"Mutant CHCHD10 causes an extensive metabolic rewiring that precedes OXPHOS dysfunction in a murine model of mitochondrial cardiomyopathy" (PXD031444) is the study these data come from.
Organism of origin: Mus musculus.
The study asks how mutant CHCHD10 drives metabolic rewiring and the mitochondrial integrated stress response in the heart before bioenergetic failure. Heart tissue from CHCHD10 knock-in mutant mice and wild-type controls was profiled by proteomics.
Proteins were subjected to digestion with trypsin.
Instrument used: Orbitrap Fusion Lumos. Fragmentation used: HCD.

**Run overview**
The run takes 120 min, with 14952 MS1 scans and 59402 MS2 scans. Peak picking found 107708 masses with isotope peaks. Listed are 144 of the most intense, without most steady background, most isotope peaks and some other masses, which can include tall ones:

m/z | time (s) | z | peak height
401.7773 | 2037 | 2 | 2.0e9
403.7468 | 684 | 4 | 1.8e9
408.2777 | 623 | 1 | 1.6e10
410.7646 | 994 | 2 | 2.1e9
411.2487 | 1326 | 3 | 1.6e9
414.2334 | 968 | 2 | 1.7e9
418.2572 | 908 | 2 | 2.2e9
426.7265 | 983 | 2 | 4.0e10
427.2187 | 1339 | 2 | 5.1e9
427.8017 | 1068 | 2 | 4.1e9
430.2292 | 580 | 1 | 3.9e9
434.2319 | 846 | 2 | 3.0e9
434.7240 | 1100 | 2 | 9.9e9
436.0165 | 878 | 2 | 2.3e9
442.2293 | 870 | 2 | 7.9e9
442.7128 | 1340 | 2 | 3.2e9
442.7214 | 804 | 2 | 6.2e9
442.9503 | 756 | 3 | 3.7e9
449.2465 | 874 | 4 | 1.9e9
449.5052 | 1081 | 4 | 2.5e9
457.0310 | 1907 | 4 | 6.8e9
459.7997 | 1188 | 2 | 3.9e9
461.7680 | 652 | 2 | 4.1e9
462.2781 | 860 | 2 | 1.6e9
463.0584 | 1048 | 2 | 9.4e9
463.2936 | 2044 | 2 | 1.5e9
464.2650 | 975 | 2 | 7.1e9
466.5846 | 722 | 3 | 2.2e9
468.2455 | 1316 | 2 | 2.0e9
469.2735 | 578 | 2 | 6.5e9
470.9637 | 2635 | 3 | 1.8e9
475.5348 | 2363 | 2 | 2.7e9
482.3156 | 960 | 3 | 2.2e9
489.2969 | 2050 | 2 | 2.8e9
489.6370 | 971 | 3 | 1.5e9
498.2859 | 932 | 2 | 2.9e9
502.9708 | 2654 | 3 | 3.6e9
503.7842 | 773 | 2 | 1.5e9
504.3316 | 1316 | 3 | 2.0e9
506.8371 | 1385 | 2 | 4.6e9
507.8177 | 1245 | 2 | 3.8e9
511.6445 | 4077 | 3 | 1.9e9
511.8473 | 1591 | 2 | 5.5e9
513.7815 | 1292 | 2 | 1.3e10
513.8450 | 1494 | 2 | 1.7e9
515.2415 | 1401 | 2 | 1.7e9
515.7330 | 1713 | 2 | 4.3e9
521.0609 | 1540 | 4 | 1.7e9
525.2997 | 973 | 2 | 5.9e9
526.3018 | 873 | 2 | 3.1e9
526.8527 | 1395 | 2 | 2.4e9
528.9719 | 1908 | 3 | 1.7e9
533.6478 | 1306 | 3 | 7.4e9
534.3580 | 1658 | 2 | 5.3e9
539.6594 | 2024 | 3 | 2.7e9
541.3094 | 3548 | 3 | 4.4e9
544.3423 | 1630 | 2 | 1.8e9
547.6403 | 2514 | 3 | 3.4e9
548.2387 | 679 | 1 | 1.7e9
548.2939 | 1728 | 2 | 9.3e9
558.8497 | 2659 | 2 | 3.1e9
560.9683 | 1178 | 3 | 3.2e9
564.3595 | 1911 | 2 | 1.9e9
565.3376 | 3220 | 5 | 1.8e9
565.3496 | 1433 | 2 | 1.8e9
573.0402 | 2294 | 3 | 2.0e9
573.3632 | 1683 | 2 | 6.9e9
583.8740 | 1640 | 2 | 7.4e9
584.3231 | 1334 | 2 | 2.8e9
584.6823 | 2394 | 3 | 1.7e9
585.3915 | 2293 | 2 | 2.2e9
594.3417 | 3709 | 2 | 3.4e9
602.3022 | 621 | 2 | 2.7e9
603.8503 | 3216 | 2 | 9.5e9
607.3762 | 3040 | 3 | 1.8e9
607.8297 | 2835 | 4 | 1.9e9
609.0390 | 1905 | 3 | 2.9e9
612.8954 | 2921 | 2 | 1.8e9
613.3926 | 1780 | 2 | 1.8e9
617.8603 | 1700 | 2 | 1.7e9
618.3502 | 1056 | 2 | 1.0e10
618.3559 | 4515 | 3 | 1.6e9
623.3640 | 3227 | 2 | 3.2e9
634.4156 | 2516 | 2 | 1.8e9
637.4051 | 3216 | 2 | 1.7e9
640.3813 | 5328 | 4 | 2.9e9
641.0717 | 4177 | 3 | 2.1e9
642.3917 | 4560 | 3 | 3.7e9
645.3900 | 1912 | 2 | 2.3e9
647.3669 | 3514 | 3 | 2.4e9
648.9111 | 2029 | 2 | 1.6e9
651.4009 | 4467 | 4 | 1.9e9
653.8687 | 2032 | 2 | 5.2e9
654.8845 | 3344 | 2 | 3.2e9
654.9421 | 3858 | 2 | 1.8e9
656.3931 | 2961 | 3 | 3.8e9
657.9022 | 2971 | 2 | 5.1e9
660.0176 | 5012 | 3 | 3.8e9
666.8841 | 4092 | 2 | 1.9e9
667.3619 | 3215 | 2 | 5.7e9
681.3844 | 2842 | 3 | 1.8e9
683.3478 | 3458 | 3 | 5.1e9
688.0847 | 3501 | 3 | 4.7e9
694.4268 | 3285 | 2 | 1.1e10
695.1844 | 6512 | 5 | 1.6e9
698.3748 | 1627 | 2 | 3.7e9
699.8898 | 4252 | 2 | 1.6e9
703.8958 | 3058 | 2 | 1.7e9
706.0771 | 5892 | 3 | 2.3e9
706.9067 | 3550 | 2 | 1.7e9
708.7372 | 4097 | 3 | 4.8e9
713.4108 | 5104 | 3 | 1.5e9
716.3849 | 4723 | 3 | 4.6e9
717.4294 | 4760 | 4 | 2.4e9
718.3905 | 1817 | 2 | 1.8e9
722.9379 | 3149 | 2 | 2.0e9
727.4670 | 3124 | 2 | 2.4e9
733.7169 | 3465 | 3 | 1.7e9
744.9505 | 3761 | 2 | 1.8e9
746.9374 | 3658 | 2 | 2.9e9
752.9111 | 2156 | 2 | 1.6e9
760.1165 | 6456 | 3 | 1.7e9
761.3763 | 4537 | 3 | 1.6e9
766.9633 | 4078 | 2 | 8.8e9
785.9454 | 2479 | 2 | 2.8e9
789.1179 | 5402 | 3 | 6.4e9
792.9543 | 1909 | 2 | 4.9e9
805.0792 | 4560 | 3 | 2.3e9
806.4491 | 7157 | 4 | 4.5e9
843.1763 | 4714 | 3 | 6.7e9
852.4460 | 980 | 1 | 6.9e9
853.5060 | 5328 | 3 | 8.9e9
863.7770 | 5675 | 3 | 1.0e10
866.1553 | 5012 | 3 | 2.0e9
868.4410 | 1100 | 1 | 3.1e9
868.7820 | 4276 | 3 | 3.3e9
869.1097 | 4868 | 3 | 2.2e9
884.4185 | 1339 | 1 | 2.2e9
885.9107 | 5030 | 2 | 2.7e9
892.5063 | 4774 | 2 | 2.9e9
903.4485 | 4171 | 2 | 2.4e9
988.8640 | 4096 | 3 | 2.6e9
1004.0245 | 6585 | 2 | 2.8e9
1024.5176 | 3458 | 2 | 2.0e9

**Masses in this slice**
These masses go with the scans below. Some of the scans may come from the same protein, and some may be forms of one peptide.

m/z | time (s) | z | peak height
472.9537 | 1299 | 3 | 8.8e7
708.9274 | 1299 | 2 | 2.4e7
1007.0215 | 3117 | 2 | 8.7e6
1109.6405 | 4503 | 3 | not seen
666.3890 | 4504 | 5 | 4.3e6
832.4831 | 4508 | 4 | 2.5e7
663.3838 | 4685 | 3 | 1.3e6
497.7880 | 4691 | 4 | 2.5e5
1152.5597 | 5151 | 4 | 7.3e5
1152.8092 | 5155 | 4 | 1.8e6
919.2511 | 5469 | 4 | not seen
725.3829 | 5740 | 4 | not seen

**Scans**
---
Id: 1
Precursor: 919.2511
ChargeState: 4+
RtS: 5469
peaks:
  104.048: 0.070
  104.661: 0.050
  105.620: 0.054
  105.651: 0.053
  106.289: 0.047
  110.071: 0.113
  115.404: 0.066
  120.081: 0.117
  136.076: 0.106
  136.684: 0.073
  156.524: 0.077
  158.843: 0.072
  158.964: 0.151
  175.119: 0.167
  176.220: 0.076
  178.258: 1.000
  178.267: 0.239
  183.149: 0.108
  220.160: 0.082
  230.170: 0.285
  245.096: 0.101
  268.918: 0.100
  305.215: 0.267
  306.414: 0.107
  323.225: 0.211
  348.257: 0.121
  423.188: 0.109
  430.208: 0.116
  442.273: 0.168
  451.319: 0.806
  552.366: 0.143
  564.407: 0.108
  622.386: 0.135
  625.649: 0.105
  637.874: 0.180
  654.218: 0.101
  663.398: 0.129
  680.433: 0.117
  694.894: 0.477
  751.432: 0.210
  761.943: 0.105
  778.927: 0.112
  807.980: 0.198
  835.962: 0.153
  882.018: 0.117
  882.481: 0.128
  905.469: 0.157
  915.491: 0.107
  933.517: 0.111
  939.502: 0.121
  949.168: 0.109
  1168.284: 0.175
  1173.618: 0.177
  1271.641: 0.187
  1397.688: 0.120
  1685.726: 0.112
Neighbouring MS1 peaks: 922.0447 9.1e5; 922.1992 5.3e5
What each peak is: no ion series assigned
Rank 1: no reliable match

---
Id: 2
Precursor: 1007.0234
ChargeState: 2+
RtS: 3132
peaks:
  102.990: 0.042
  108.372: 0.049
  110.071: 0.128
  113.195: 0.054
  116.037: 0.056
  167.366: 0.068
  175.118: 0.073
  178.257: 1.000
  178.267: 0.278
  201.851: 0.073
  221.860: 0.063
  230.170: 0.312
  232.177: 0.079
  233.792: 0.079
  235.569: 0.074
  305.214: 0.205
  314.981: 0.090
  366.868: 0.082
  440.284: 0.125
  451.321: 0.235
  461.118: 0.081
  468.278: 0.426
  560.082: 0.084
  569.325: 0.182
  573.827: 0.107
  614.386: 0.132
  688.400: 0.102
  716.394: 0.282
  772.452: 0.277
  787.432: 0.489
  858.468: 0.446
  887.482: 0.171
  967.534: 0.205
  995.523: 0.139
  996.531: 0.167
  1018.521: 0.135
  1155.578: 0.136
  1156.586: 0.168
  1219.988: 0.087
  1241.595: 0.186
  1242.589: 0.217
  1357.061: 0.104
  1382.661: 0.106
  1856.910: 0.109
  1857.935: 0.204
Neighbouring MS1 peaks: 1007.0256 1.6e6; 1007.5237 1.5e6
What each peak is: 787.432 [b4], 858.468 [b5], 468.278 [b1], 716.394 [b3], 772.452 [y4], 451.321 [y1], 1242.589 [b8 iso1], 305.214 [whole tag], 967.534 [a6], 1241.595 [b8], 569.325 [b2], 887.482 [y5], 1156.586 [y7 iso1], 996.531 [b6 iso1], 995.523 [b6], 1155.578 [y7], 1018.521 [y6], 614.386 [y2], 110.071 [immonium H], 440.284 [a1], 688.400 [a3]
Rank 1: (tmtpro)-YTFAAHMDGTYK(tmtpro) (confidence 0.99)
From: Transmembrane emp24 domain-containing protein 2 (Tmed2, Q9R0Q3)

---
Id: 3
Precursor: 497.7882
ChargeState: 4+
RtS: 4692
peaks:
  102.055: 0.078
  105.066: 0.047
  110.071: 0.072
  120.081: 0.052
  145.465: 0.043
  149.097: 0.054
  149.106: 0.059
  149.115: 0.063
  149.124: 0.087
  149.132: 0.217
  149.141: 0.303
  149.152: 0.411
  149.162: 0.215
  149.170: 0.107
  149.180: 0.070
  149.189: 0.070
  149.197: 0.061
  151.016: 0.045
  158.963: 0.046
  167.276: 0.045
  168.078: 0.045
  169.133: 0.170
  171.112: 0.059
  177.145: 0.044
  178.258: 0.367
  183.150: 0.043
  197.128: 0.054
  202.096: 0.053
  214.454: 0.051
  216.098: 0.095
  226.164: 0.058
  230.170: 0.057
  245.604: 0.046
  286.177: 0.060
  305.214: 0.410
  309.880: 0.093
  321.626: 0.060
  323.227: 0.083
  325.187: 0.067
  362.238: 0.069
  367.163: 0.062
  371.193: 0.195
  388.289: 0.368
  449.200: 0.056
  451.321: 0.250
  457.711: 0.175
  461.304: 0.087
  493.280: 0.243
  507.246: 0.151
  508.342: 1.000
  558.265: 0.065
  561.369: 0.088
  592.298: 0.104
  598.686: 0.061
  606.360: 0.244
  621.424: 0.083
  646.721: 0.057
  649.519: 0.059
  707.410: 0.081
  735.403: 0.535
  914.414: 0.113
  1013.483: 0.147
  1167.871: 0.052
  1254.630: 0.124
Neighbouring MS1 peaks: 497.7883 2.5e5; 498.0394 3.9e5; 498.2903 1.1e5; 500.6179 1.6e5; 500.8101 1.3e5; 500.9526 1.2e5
What each peak is: 508.342 [y2], 305.214 [whole tag], 451.321 [y1], 493.280 [precursor-H2O++++], 457.711 [b8++], 507.246 [b9++], 1013.483 [b9], 1254.630 [b12], 914.414 [b8], 592.298 [b11++], 216.098 [b2], 621.424 [y3], 102.055 [immonium E], 558.265 [b5], 226.164 [y1++], 449.200 [b8-NH3++]
Rank 1: SQEGRPMQVIGALIGK(tmtpro) (confidence 0.99)
From: COP9 signalosome complex subunit 6 (Cops6, O88545)

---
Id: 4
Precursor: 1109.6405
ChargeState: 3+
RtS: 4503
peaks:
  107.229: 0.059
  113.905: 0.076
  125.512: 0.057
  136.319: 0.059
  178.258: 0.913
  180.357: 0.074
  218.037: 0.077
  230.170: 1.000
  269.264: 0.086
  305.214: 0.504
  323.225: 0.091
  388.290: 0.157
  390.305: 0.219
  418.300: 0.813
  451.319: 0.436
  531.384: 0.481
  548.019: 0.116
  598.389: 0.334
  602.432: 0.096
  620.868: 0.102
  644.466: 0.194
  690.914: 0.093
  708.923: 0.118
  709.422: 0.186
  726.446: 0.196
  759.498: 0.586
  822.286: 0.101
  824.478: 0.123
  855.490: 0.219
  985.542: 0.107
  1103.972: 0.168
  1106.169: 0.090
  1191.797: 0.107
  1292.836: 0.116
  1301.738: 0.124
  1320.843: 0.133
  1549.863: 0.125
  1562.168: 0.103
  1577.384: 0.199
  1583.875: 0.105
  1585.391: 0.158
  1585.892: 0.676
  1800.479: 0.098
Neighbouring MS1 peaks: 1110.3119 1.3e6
What each peak is: 418.300 [b1], 759.498 [b4], 305.214 [whole tag], 531.384 [b2], 451.319 [y1], 598.389 [y2], 855.490 [y4], 390.305 [a1], 726.446 [y3], 644.466 [b3], 709.422 [y3-NH3], 1103.972 [precursor-NH3+++], 1320.843 [b6], 708.923 [y6++], 1191.797 [b5]
Rank 1: (tmtpro)-IIIDK(tmtpro)EYYYTK(tmtpro)EEQFK(tmtpro) (confidence 0.99)
From: COP9 signalosome complex subunit 6 (Cops6, O88545)

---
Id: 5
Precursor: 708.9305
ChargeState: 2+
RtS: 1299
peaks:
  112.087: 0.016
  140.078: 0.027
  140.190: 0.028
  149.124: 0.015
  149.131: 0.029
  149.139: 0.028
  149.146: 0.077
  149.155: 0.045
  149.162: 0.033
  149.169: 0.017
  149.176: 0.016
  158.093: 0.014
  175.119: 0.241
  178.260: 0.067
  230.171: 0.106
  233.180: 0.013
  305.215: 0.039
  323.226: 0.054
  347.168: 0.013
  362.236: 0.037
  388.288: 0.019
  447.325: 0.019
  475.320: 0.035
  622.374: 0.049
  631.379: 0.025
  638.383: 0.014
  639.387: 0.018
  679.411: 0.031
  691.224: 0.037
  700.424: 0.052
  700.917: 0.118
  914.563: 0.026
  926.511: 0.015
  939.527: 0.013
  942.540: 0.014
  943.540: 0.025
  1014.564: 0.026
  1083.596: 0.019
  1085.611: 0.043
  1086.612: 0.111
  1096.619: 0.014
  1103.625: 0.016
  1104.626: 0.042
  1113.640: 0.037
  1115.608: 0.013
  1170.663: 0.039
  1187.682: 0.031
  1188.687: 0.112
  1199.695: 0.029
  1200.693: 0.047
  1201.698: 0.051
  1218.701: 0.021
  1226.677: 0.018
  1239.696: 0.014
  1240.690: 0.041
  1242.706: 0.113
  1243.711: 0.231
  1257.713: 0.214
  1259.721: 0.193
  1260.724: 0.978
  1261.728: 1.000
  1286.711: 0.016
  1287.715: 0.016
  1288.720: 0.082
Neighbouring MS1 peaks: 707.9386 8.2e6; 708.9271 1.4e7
What each peak is: 175.119 [y1], 305.215 [whole tag], 362.236 [b1], 475.320 [b2], 447.325 [a2], 112.087 [immonium R-NH3], 158.093 [y1-NH3], 942.540 [y5], 638.383 [b3], 347.168 [y3]
Rank 1: (tmtpro)-GIYK(tmtpro)GDR (confidence 0.90)
From: Transmembrane emp24 domain-containing protein 2 (Tmed2, Q9R0Q3)

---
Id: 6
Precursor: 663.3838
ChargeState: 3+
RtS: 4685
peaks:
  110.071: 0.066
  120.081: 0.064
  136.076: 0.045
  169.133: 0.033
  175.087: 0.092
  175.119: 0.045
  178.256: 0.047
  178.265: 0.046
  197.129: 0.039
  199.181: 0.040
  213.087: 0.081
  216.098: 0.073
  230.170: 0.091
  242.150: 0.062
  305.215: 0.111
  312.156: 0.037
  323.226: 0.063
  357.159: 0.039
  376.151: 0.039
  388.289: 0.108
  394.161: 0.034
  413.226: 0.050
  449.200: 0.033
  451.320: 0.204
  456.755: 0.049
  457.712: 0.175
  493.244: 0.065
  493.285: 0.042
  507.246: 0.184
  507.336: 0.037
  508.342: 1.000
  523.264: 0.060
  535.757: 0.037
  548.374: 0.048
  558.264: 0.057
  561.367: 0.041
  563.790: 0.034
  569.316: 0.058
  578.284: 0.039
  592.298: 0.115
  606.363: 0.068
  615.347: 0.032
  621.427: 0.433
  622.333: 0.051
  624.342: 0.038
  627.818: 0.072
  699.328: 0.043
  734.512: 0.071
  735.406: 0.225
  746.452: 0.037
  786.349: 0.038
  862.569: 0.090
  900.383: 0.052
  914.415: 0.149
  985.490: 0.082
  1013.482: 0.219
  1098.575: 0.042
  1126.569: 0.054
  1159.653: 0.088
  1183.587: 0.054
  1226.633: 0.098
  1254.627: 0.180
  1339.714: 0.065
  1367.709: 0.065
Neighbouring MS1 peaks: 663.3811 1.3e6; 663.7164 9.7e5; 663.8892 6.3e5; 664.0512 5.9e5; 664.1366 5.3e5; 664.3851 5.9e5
Same neutral mass as scan 3, in a different charge state and at about the same time. Shared peaks include scan 3's b8++, b9, b9++, b11++, b12, y1, y2 and y3.
What each peak is: 508.342 [y2], 621.427 [y3], 1013.482 [b9], 451.320 [y1], 507.246 [b9++], 1254.627 [b12], 457.712 [b8++], 914.415 [b8], 592.298 [b11++], 305.215 [whole tag], 1226.633 [a12], 862.569 [y6], 985.490 [a9], 216.098 [b2], 627.818 [b12++], 734.512 [y4], 1339.714 [a13], 1367.709 [b13], 242.150 [IGA internal], 569.316 [PMQVI internal], 558.264 [b5], 1126.569 [b10], 1183.587 [b11], 1098.575 [a10], 357.159 [PMQ internal], 786.349 [b7], 563.790 [b10++], 449.200 [b8-NH3++]
Rank 1: SQEGRPMQVIGALIGK(tmtpro) (confidence 0.99)
From: COP9 signalosome complex subunit 6 (Cops6, O88545)

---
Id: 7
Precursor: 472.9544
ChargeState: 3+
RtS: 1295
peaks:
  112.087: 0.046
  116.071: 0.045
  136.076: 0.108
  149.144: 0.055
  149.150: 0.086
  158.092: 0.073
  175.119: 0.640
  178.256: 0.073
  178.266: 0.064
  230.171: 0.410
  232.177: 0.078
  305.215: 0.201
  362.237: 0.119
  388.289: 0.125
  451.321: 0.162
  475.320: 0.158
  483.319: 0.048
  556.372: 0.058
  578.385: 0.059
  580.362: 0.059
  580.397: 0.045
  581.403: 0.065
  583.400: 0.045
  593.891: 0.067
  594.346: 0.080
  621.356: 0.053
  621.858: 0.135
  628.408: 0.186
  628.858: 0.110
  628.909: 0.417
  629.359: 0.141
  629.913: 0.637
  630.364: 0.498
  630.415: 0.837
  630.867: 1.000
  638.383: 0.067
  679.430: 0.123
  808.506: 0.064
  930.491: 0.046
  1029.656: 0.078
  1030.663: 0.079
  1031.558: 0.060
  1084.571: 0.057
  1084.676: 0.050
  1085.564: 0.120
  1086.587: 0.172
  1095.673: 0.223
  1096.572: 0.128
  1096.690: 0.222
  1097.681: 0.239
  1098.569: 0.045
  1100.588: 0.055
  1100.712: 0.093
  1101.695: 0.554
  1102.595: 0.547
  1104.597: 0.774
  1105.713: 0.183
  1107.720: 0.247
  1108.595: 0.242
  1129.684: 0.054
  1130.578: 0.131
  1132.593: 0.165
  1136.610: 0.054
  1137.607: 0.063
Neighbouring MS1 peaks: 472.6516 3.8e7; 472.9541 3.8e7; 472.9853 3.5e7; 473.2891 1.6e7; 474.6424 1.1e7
Same neutral mass as scan 5, at another charge and at about the same time. The peaks in common include that scan's b1, b2, b3 and y1.
What each peak is: 175.119 [y1], 305.215 [whole tag], 475.320 [b2], 362.237 [b1], 136.076 [immonium Y], 158.092 [y1-NH3], 638.383 [b3], 112.087 [immonium R-NH3]
Rank 1: (tmtpro)-GIYK(tmtpro)GDR (confidence 0.85)
From: Transmembrane emp24 domain-containing protein 2 (Tmed2, Q9R0Q3)

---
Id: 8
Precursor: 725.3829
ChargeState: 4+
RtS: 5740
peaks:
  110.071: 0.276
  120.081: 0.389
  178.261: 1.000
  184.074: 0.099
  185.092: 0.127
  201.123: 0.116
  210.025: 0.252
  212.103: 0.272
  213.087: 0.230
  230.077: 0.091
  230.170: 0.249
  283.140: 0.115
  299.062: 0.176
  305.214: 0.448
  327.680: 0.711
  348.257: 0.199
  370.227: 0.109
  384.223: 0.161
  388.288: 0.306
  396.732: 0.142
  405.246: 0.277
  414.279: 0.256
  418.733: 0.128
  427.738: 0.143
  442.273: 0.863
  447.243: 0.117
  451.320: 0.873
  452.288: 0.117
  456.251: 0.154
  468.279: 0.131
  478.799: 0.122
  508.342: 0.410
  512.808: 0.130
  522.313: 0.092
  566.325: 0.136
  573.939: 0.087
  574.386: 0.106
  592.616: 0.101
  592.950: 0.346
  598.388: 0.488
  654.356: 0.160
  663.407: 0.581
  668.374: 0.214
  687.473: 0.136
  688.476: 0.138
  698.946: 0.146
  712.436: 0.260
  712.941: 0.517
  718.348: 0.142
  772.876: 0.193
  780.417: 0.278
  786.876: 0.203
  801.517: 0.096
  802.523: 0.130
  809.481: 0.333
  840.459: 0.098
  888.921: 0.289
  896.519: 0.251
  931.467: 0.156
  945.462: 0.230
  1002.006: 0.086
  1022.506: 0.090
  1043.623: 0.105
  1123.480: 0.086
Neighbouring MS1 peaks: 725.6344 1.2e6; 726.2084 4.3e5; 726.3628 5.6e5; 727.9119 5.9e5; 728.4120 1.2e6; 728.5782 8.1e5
What each peak is: 451.320 [y1], 442.273 [b1], 327.680 [b3++], 598.388 [y2], 305.214 [whole tag], 120.081 [immonium F], 592.950 [b13+++], 809.481 [y4], 888.921 [b13++], 405.246 [y4++], 110.071 [immonium H], 212.103 [PN internal], 712.436 [y3], 414.279 [a1], 896.519 [y5], 213.087 [PD internal], 945.462 [b14++], 786.876 [b11++], 384.223 [b4++], 654.356 [b3], 456.251 [b6++], 427.738 [b5++], 718.348 [b10++], 396.732 [y4-NH3++], 418.733 [b5-H2O++], 185.092 [SP internal], 447.243 [b6-H2O++], 201.123 [LS internal], 573.939 [b12+++], 1002.006 [b15++]
Rank 1: (tmtpro)-HPDLSGFFDN(deam)HFGLISPNFK(tmtpro) (confidence 0.95)
From: Fibrinogen alpha chain (Fga, E9PV24)

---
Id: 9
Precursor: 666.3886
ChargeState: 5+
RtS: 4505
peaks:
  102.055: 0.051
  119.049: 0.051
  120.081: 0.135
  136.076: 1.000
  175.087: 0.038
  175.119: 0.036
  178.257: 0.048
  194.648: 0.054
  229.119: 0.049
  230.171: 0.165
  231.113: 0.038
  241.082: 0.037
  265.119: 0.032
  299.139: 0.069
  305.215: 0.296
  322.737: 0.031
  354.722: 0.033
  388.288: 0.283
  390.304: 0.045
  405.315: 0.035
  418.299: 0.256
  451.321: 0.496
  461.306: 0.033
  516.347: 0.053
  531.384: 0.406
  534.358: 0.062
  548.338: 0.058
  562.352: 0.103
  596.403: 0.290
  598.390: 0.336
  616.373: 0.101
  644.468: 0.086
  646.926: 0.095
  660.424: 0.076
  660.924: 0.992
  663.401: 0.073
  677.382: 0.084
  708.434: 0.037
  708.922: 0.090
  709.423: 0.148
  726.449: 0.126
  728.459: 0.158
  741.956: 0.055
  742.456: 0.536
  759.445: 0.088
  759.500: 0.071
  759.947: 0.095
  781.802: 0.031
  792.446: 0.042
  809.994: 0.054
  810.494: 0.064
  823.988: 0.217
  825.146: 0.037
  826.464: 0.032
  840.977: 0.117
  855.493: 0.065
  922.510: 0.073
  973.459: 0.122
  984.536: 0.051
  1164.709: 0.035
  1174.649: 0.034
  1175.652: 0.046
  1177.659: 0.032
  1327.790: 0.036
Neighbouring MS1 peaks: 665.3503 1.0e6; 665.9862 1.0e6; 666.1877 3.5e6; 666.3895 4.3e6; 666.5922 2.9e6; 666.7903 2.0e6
What each peak is: 136.076 [immonium Y], 660.924 [b6++], 742.456 [b7++], 451.321 [y1], 531.384 [b2], 598.390 [y2], 305.215 [whole tag], 596.403 [b5++], 418.299 [b1], 823.988 [b8++], 709.423 [y3-NH3], 120.081 [immonium F], 726.449 [y3], 840.977 [y8++], 562.352 [K(tmtpro)E internal], 759.947 [y7++ iso1], 708.922 [y6++], 759.445 [y7++], 644.468 [b3], 677.382 [DK(tmtpro)E internal], 922.510 [y9++], 663.401 [TK(tmtpro)E internal], 759.500 [b4], 855.493 [y4], 534.358 [TK(tmtpro) internal], 548.338 [DK(tmtpro) internal], 516.347 [TK(tmtpro)-H2O internal], 102.055 [immonium E], 984.536 [y5], 229.119 [ID internal], 390.304 [a1], 792.446 [TK(tmtpro)EE internal], 708.434 [y3-H2O], 265.119 [YT internal], 826.464 [YTK(tmtpro)E internal], 781.802 [b11+++]
Rank 1: (tmtpro)-IIIDK(tmtpro)EYYYTK(tmtpro)EEQFK(tmtpro) with an M+1 precursor (confidence 0.99)
From: COP9 signalosome complex subunit 6 (Cops6, O88545)

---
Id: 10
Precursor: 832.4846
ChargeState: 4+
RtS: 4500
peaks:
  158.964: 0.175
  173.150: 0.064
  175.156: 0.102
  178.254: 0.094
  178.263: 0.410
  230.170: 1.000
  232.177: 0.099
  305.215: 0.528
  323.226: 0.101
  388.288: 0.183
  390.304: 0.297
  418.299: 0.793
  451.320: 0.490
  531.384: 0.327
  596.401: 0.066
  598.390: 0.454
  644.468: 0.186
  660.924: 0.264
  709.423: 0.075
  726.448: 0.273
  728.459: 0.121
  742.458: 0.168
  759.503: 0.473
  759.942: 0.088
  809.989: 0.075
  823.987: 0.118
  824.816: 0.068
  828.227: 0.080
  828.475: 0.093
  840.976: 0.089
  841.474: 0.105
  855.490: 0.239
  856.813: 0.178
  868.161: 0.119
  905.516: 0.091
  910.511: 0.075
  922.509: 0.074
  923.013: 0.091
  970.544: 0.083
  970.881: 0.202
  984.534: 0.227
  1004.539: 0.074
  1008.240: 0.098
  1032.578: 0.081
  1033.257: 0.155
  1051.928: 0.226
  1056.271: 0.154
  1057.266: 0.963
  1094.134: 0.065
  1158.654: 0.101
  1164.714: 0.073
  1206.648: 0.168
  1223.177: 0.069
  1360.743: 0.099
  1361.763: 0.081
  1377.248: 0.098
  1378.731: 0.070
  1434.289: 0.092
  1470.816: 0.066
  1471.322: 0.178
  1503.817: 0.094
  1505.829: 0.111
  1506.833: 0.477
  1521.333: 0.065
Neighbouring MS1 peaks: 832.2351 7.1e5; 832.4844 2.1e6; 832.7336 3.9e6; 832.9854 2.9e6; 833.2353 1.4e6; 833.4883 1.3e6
The same neutral mass as scan 4, in a different charge state and at about the same time. The peaks in common include that scan's b1, b2, b3, y1, y2, y3 and y4.
What each peak is: 418.299 [b1], 305.215 [whole tag], 451.320 [y1], 598.390 [y2], 531.384 [b2], 390.304 [a1], 726.448 [y3], 660.924 [b6++], 855.490 [y4], 984.534 [y5], 970.881 [y15+++ iso1], 644.468 [b3], 856.813 [y12+++], 742.458 [b7++], 823.987 [b8++], 841.474 [y8++ iso1], 828.475 [precursor-NH3++++ iso1], 923.013 [y9++ iso1], 905.516 [b9++], 840.976 [y8++], 970.544 [y15+++], 828.227 [precursor-NH3++++], 709.423 [y3-NH3], 910.511 [b14+++], 922.509 [y9++], 824.816 [b12+++], 596.401 [b5++]
Rank 1: (tmtpro)-IIIDK(tmtpro)EYYYTK(tmtpro)EEQFK(tmtpro) (confidence 0.99)
From: COP9 signalosome complex subunit 6 (Cops6, O88545)

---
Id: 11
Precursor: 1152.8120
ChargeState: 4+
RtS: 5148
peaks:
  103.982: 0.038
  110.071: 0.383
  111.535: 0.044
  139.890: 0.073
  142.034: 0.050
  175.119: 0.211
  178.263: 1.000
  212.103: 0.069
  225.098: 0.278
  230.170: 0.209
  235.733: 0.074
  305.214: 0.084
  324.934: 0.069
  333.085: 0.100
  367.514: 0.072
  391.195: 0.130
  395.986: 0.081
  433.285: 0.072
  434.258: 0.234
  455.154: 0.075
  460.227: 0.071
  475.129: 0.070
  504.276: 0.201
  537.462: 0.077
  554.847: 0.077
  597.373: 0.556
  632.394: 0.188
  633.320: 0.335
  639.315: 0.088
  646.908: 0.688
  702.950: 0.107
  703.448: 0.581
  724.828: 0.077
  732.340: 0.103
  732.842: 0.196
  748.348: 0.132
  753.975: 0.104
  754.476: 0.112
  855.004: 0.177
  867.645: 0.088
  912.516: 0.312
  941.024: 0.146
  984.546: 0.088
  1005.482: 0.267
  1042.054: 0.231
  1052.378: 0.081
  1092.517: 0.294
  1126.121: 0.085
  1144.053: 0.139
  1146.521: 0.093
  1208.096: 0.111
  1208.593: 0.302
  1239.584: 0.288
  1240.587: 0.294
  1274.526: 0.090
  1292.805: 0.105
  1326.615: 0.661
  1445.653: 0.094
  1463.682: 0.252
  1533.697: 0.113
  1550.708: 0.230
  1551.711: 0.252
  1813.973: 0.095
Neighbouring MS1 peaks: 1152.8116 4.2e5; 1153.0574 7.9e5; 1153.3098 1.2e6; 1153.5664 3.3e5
What each peak is: 646.908 [b6++], 1326.615 [y12], 703.448 [b7++], 597.373 [b5++], 110.071 [immonium H], 633.320 [y5], 912.516 [b11++], 1208.593 [b17++ iso1], 1240.587 [y11 iso1], 1092.517 [y10], 1239.584 [y11], 225.098 [SH internal], 1005.482 [y9], 1463.682 [y13], 1551.711 [y14 iso1], 434.258 [b1], 1042.054 [b14++], 1550.708 [y14], 175.119 [y1], 504.276 [y4], 732.842 [y13++ iso1], 632.394 [b3], 855.004 [b10++], 941.024 [b12++], 748.348 [y6], 391.195 [y3], 1533.697 [y14-NH3], 754.476 [b8++ iso1], 1208.096 [b17++], 1292.805 [b6], 753.975 [b8++], 732.340 [y13++], 333.085 [DC(cam)G internal], 1445.653 [y13-H2O], 984.546 [b13++], 305.214 [whole tag]
Rank 1: (tmtpro)-EVVK(tmtpro)EVITSDDGSDC(cam)GDATELDISHSFSGSLDELSER with an M+1 precursor (confidence 0.99)
From: Fibrinogen alpha chain (Fga, E9PV24)

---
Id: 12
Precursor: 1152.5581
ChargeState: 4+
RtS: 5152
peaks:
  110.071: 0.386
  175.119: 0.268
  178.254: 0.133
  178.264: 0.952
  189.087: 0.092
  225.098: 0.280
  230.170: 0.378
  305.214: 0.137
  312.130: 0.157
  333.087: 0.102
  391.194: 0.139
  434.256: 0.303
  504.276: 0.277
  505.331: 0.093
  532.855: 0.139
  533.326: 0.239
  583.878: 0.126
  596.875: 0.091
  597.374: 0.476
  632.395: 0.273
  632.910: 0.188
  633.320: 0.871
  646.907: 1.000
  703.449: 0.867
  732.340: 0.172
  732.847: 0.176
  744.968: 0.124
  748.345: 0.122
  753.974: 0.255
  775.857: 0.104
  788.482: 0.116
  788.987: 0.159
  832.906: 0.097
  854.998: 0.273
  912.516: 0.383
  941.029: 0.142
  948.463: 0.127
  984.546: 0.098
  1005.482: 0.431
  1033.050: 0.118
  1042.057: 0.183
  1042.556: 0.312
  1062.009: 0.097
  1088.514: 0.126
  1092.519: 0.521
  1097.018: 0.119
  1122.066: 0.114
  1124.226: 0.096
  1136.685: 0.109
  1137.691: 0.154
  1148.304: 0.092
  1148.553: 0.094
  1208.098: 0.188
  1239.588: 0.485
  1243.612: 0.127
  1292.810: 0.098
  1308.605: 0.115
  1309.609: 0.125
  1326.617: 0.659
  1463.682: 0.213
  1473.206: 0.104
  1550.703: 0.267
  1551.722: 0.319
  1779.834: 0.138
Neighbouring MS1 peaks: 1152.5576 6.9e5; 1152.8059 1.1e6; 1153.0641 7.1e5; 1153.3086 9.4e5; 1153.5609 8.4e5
What each peak is: 646.907 [b6++], 633.320 [y5], 703.449 [b7++], 1326.617 [y12], 1092.519 [y10], 1239.588 [y11], 597.374 [b5++], 1005.482 [y9], 110.071 [immonium H], 912.516 [b11++], 1042.556 [b14++ iso1], 434.256 [b1], 225.098 [SH internal], 504.276 [y4], 632.395 [b3], 854.998 [b10++], 175.119 [y1], 1550.703 [y14], 753.974 [b8++], 533.326 [b2], 1463.682 [y13], 1208.098 [b17++], 1042.057 [b14++], 732.847 [y13++ iso1], 732.340 [y13++], 788.987 [b9-H2O++ iso1], 312.130 [SHS internal], 941.029 [b12++], 532.855 [b4++], 391.194 [y3], 305.214 [whole tag], 1243.612 [b18++], 948.463 [y8], 1088.514 [y20-NH3++], 1309.609 [y12-H2O iso1], 744.968 [b8-H2O++], 748.345 [y6], 1097.018 [y20++], 1033.050 [b14-H2O++], 788.482 [b9-H2O++], 1308.605 [y12-H2O], 1122.066 [b15++], 775.857 [y14++], 333.087 [DC(cam)G internal], 1292.810 [b6], 984.546 [b13++], 1148.553 [precursor-NH3++++ iso1], 505.331 [a2], 1148.304 [precursor-NH3++++], 189.087 [TS internal]
Rank 1: (tmtpro)-EVVK(tmtpro)EVITSDDGSDC(cam)GDATELDISHSFSGSLDELSER (confidence 0.99)
From: Fibrinogen alpha chain (Fga, E9PV24)

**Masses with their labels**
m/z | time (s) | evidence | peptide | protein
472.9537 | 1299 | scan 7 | (tmtpro)-GIYK(tmtpro)GDR | Tmed2
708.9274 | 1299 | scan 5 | (tmtpro)-GIYK(tmtpro)GDR | Tmed2
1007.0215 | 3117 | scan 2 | (tmtpro)-YTFAAHMDGTYK(tmtpro) | Tmed2
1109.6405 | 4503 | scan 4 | (tmtpro)-IIIDK(tmtpro)EYYYTK(tmtpro)EEQFK(tmtpro) | Cops6
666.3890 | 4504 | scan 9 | (tmtpro)-IIIDK(tmtpro)EYYYTK(tmtpro)EEQFK(tmtpro) with an M+1 precursor | Cops6
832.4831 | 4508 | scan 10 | (tmtpro)-IIIDK(tmtpro)EYYYTK(tmtpro)EEQFK(tmtpro) | Cops6
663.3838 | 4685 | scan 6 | SQEGRPMQVIGALIGK(tmtpro) | Cops6
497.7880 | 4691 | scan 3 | SQEGRPMQVIGALIGK(tmtpro) | Cops6
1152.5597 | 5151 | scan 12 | (tmtpro)-EVVK(tmtpro)EVITSDDGSDC(cam)GDATELDISHSFSGSLDELSER | Fga
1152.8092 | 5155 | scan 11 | (tmtpro)-EVVK(tmtpro)EVITSDDGSDC(cam)GDATELDISHSFSGSLDELSER with an M+1 precursor | Fga
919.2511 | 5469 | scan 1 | unknown | -
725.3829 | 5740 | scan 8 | (tmtpro)-HPDLSGFFDN(deam)HFGLISPNFK(tmtpro) | Fga

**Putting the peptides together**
- Scans 2, 5 and 7: 2 peptides of Transmembrane emp24 domain-containing protein 2 (Tmed2, Q9R0Q3). These scans cover residues 68-74 and 80-91 of its 201 residues.
- Scans 3, 4, 6, 9 and 10: 2 peptides of COP9 signalosome complex subunit 6 (Cops6, O88545). These scans cover residues 57-72 and 95-110 of its 324 residues.
- Scans 8, 11 and 12: 2 peptides of Fibrinogen alpha chain (Fga, E9PV24). These scans cover residues 424-480 of its 789 residues.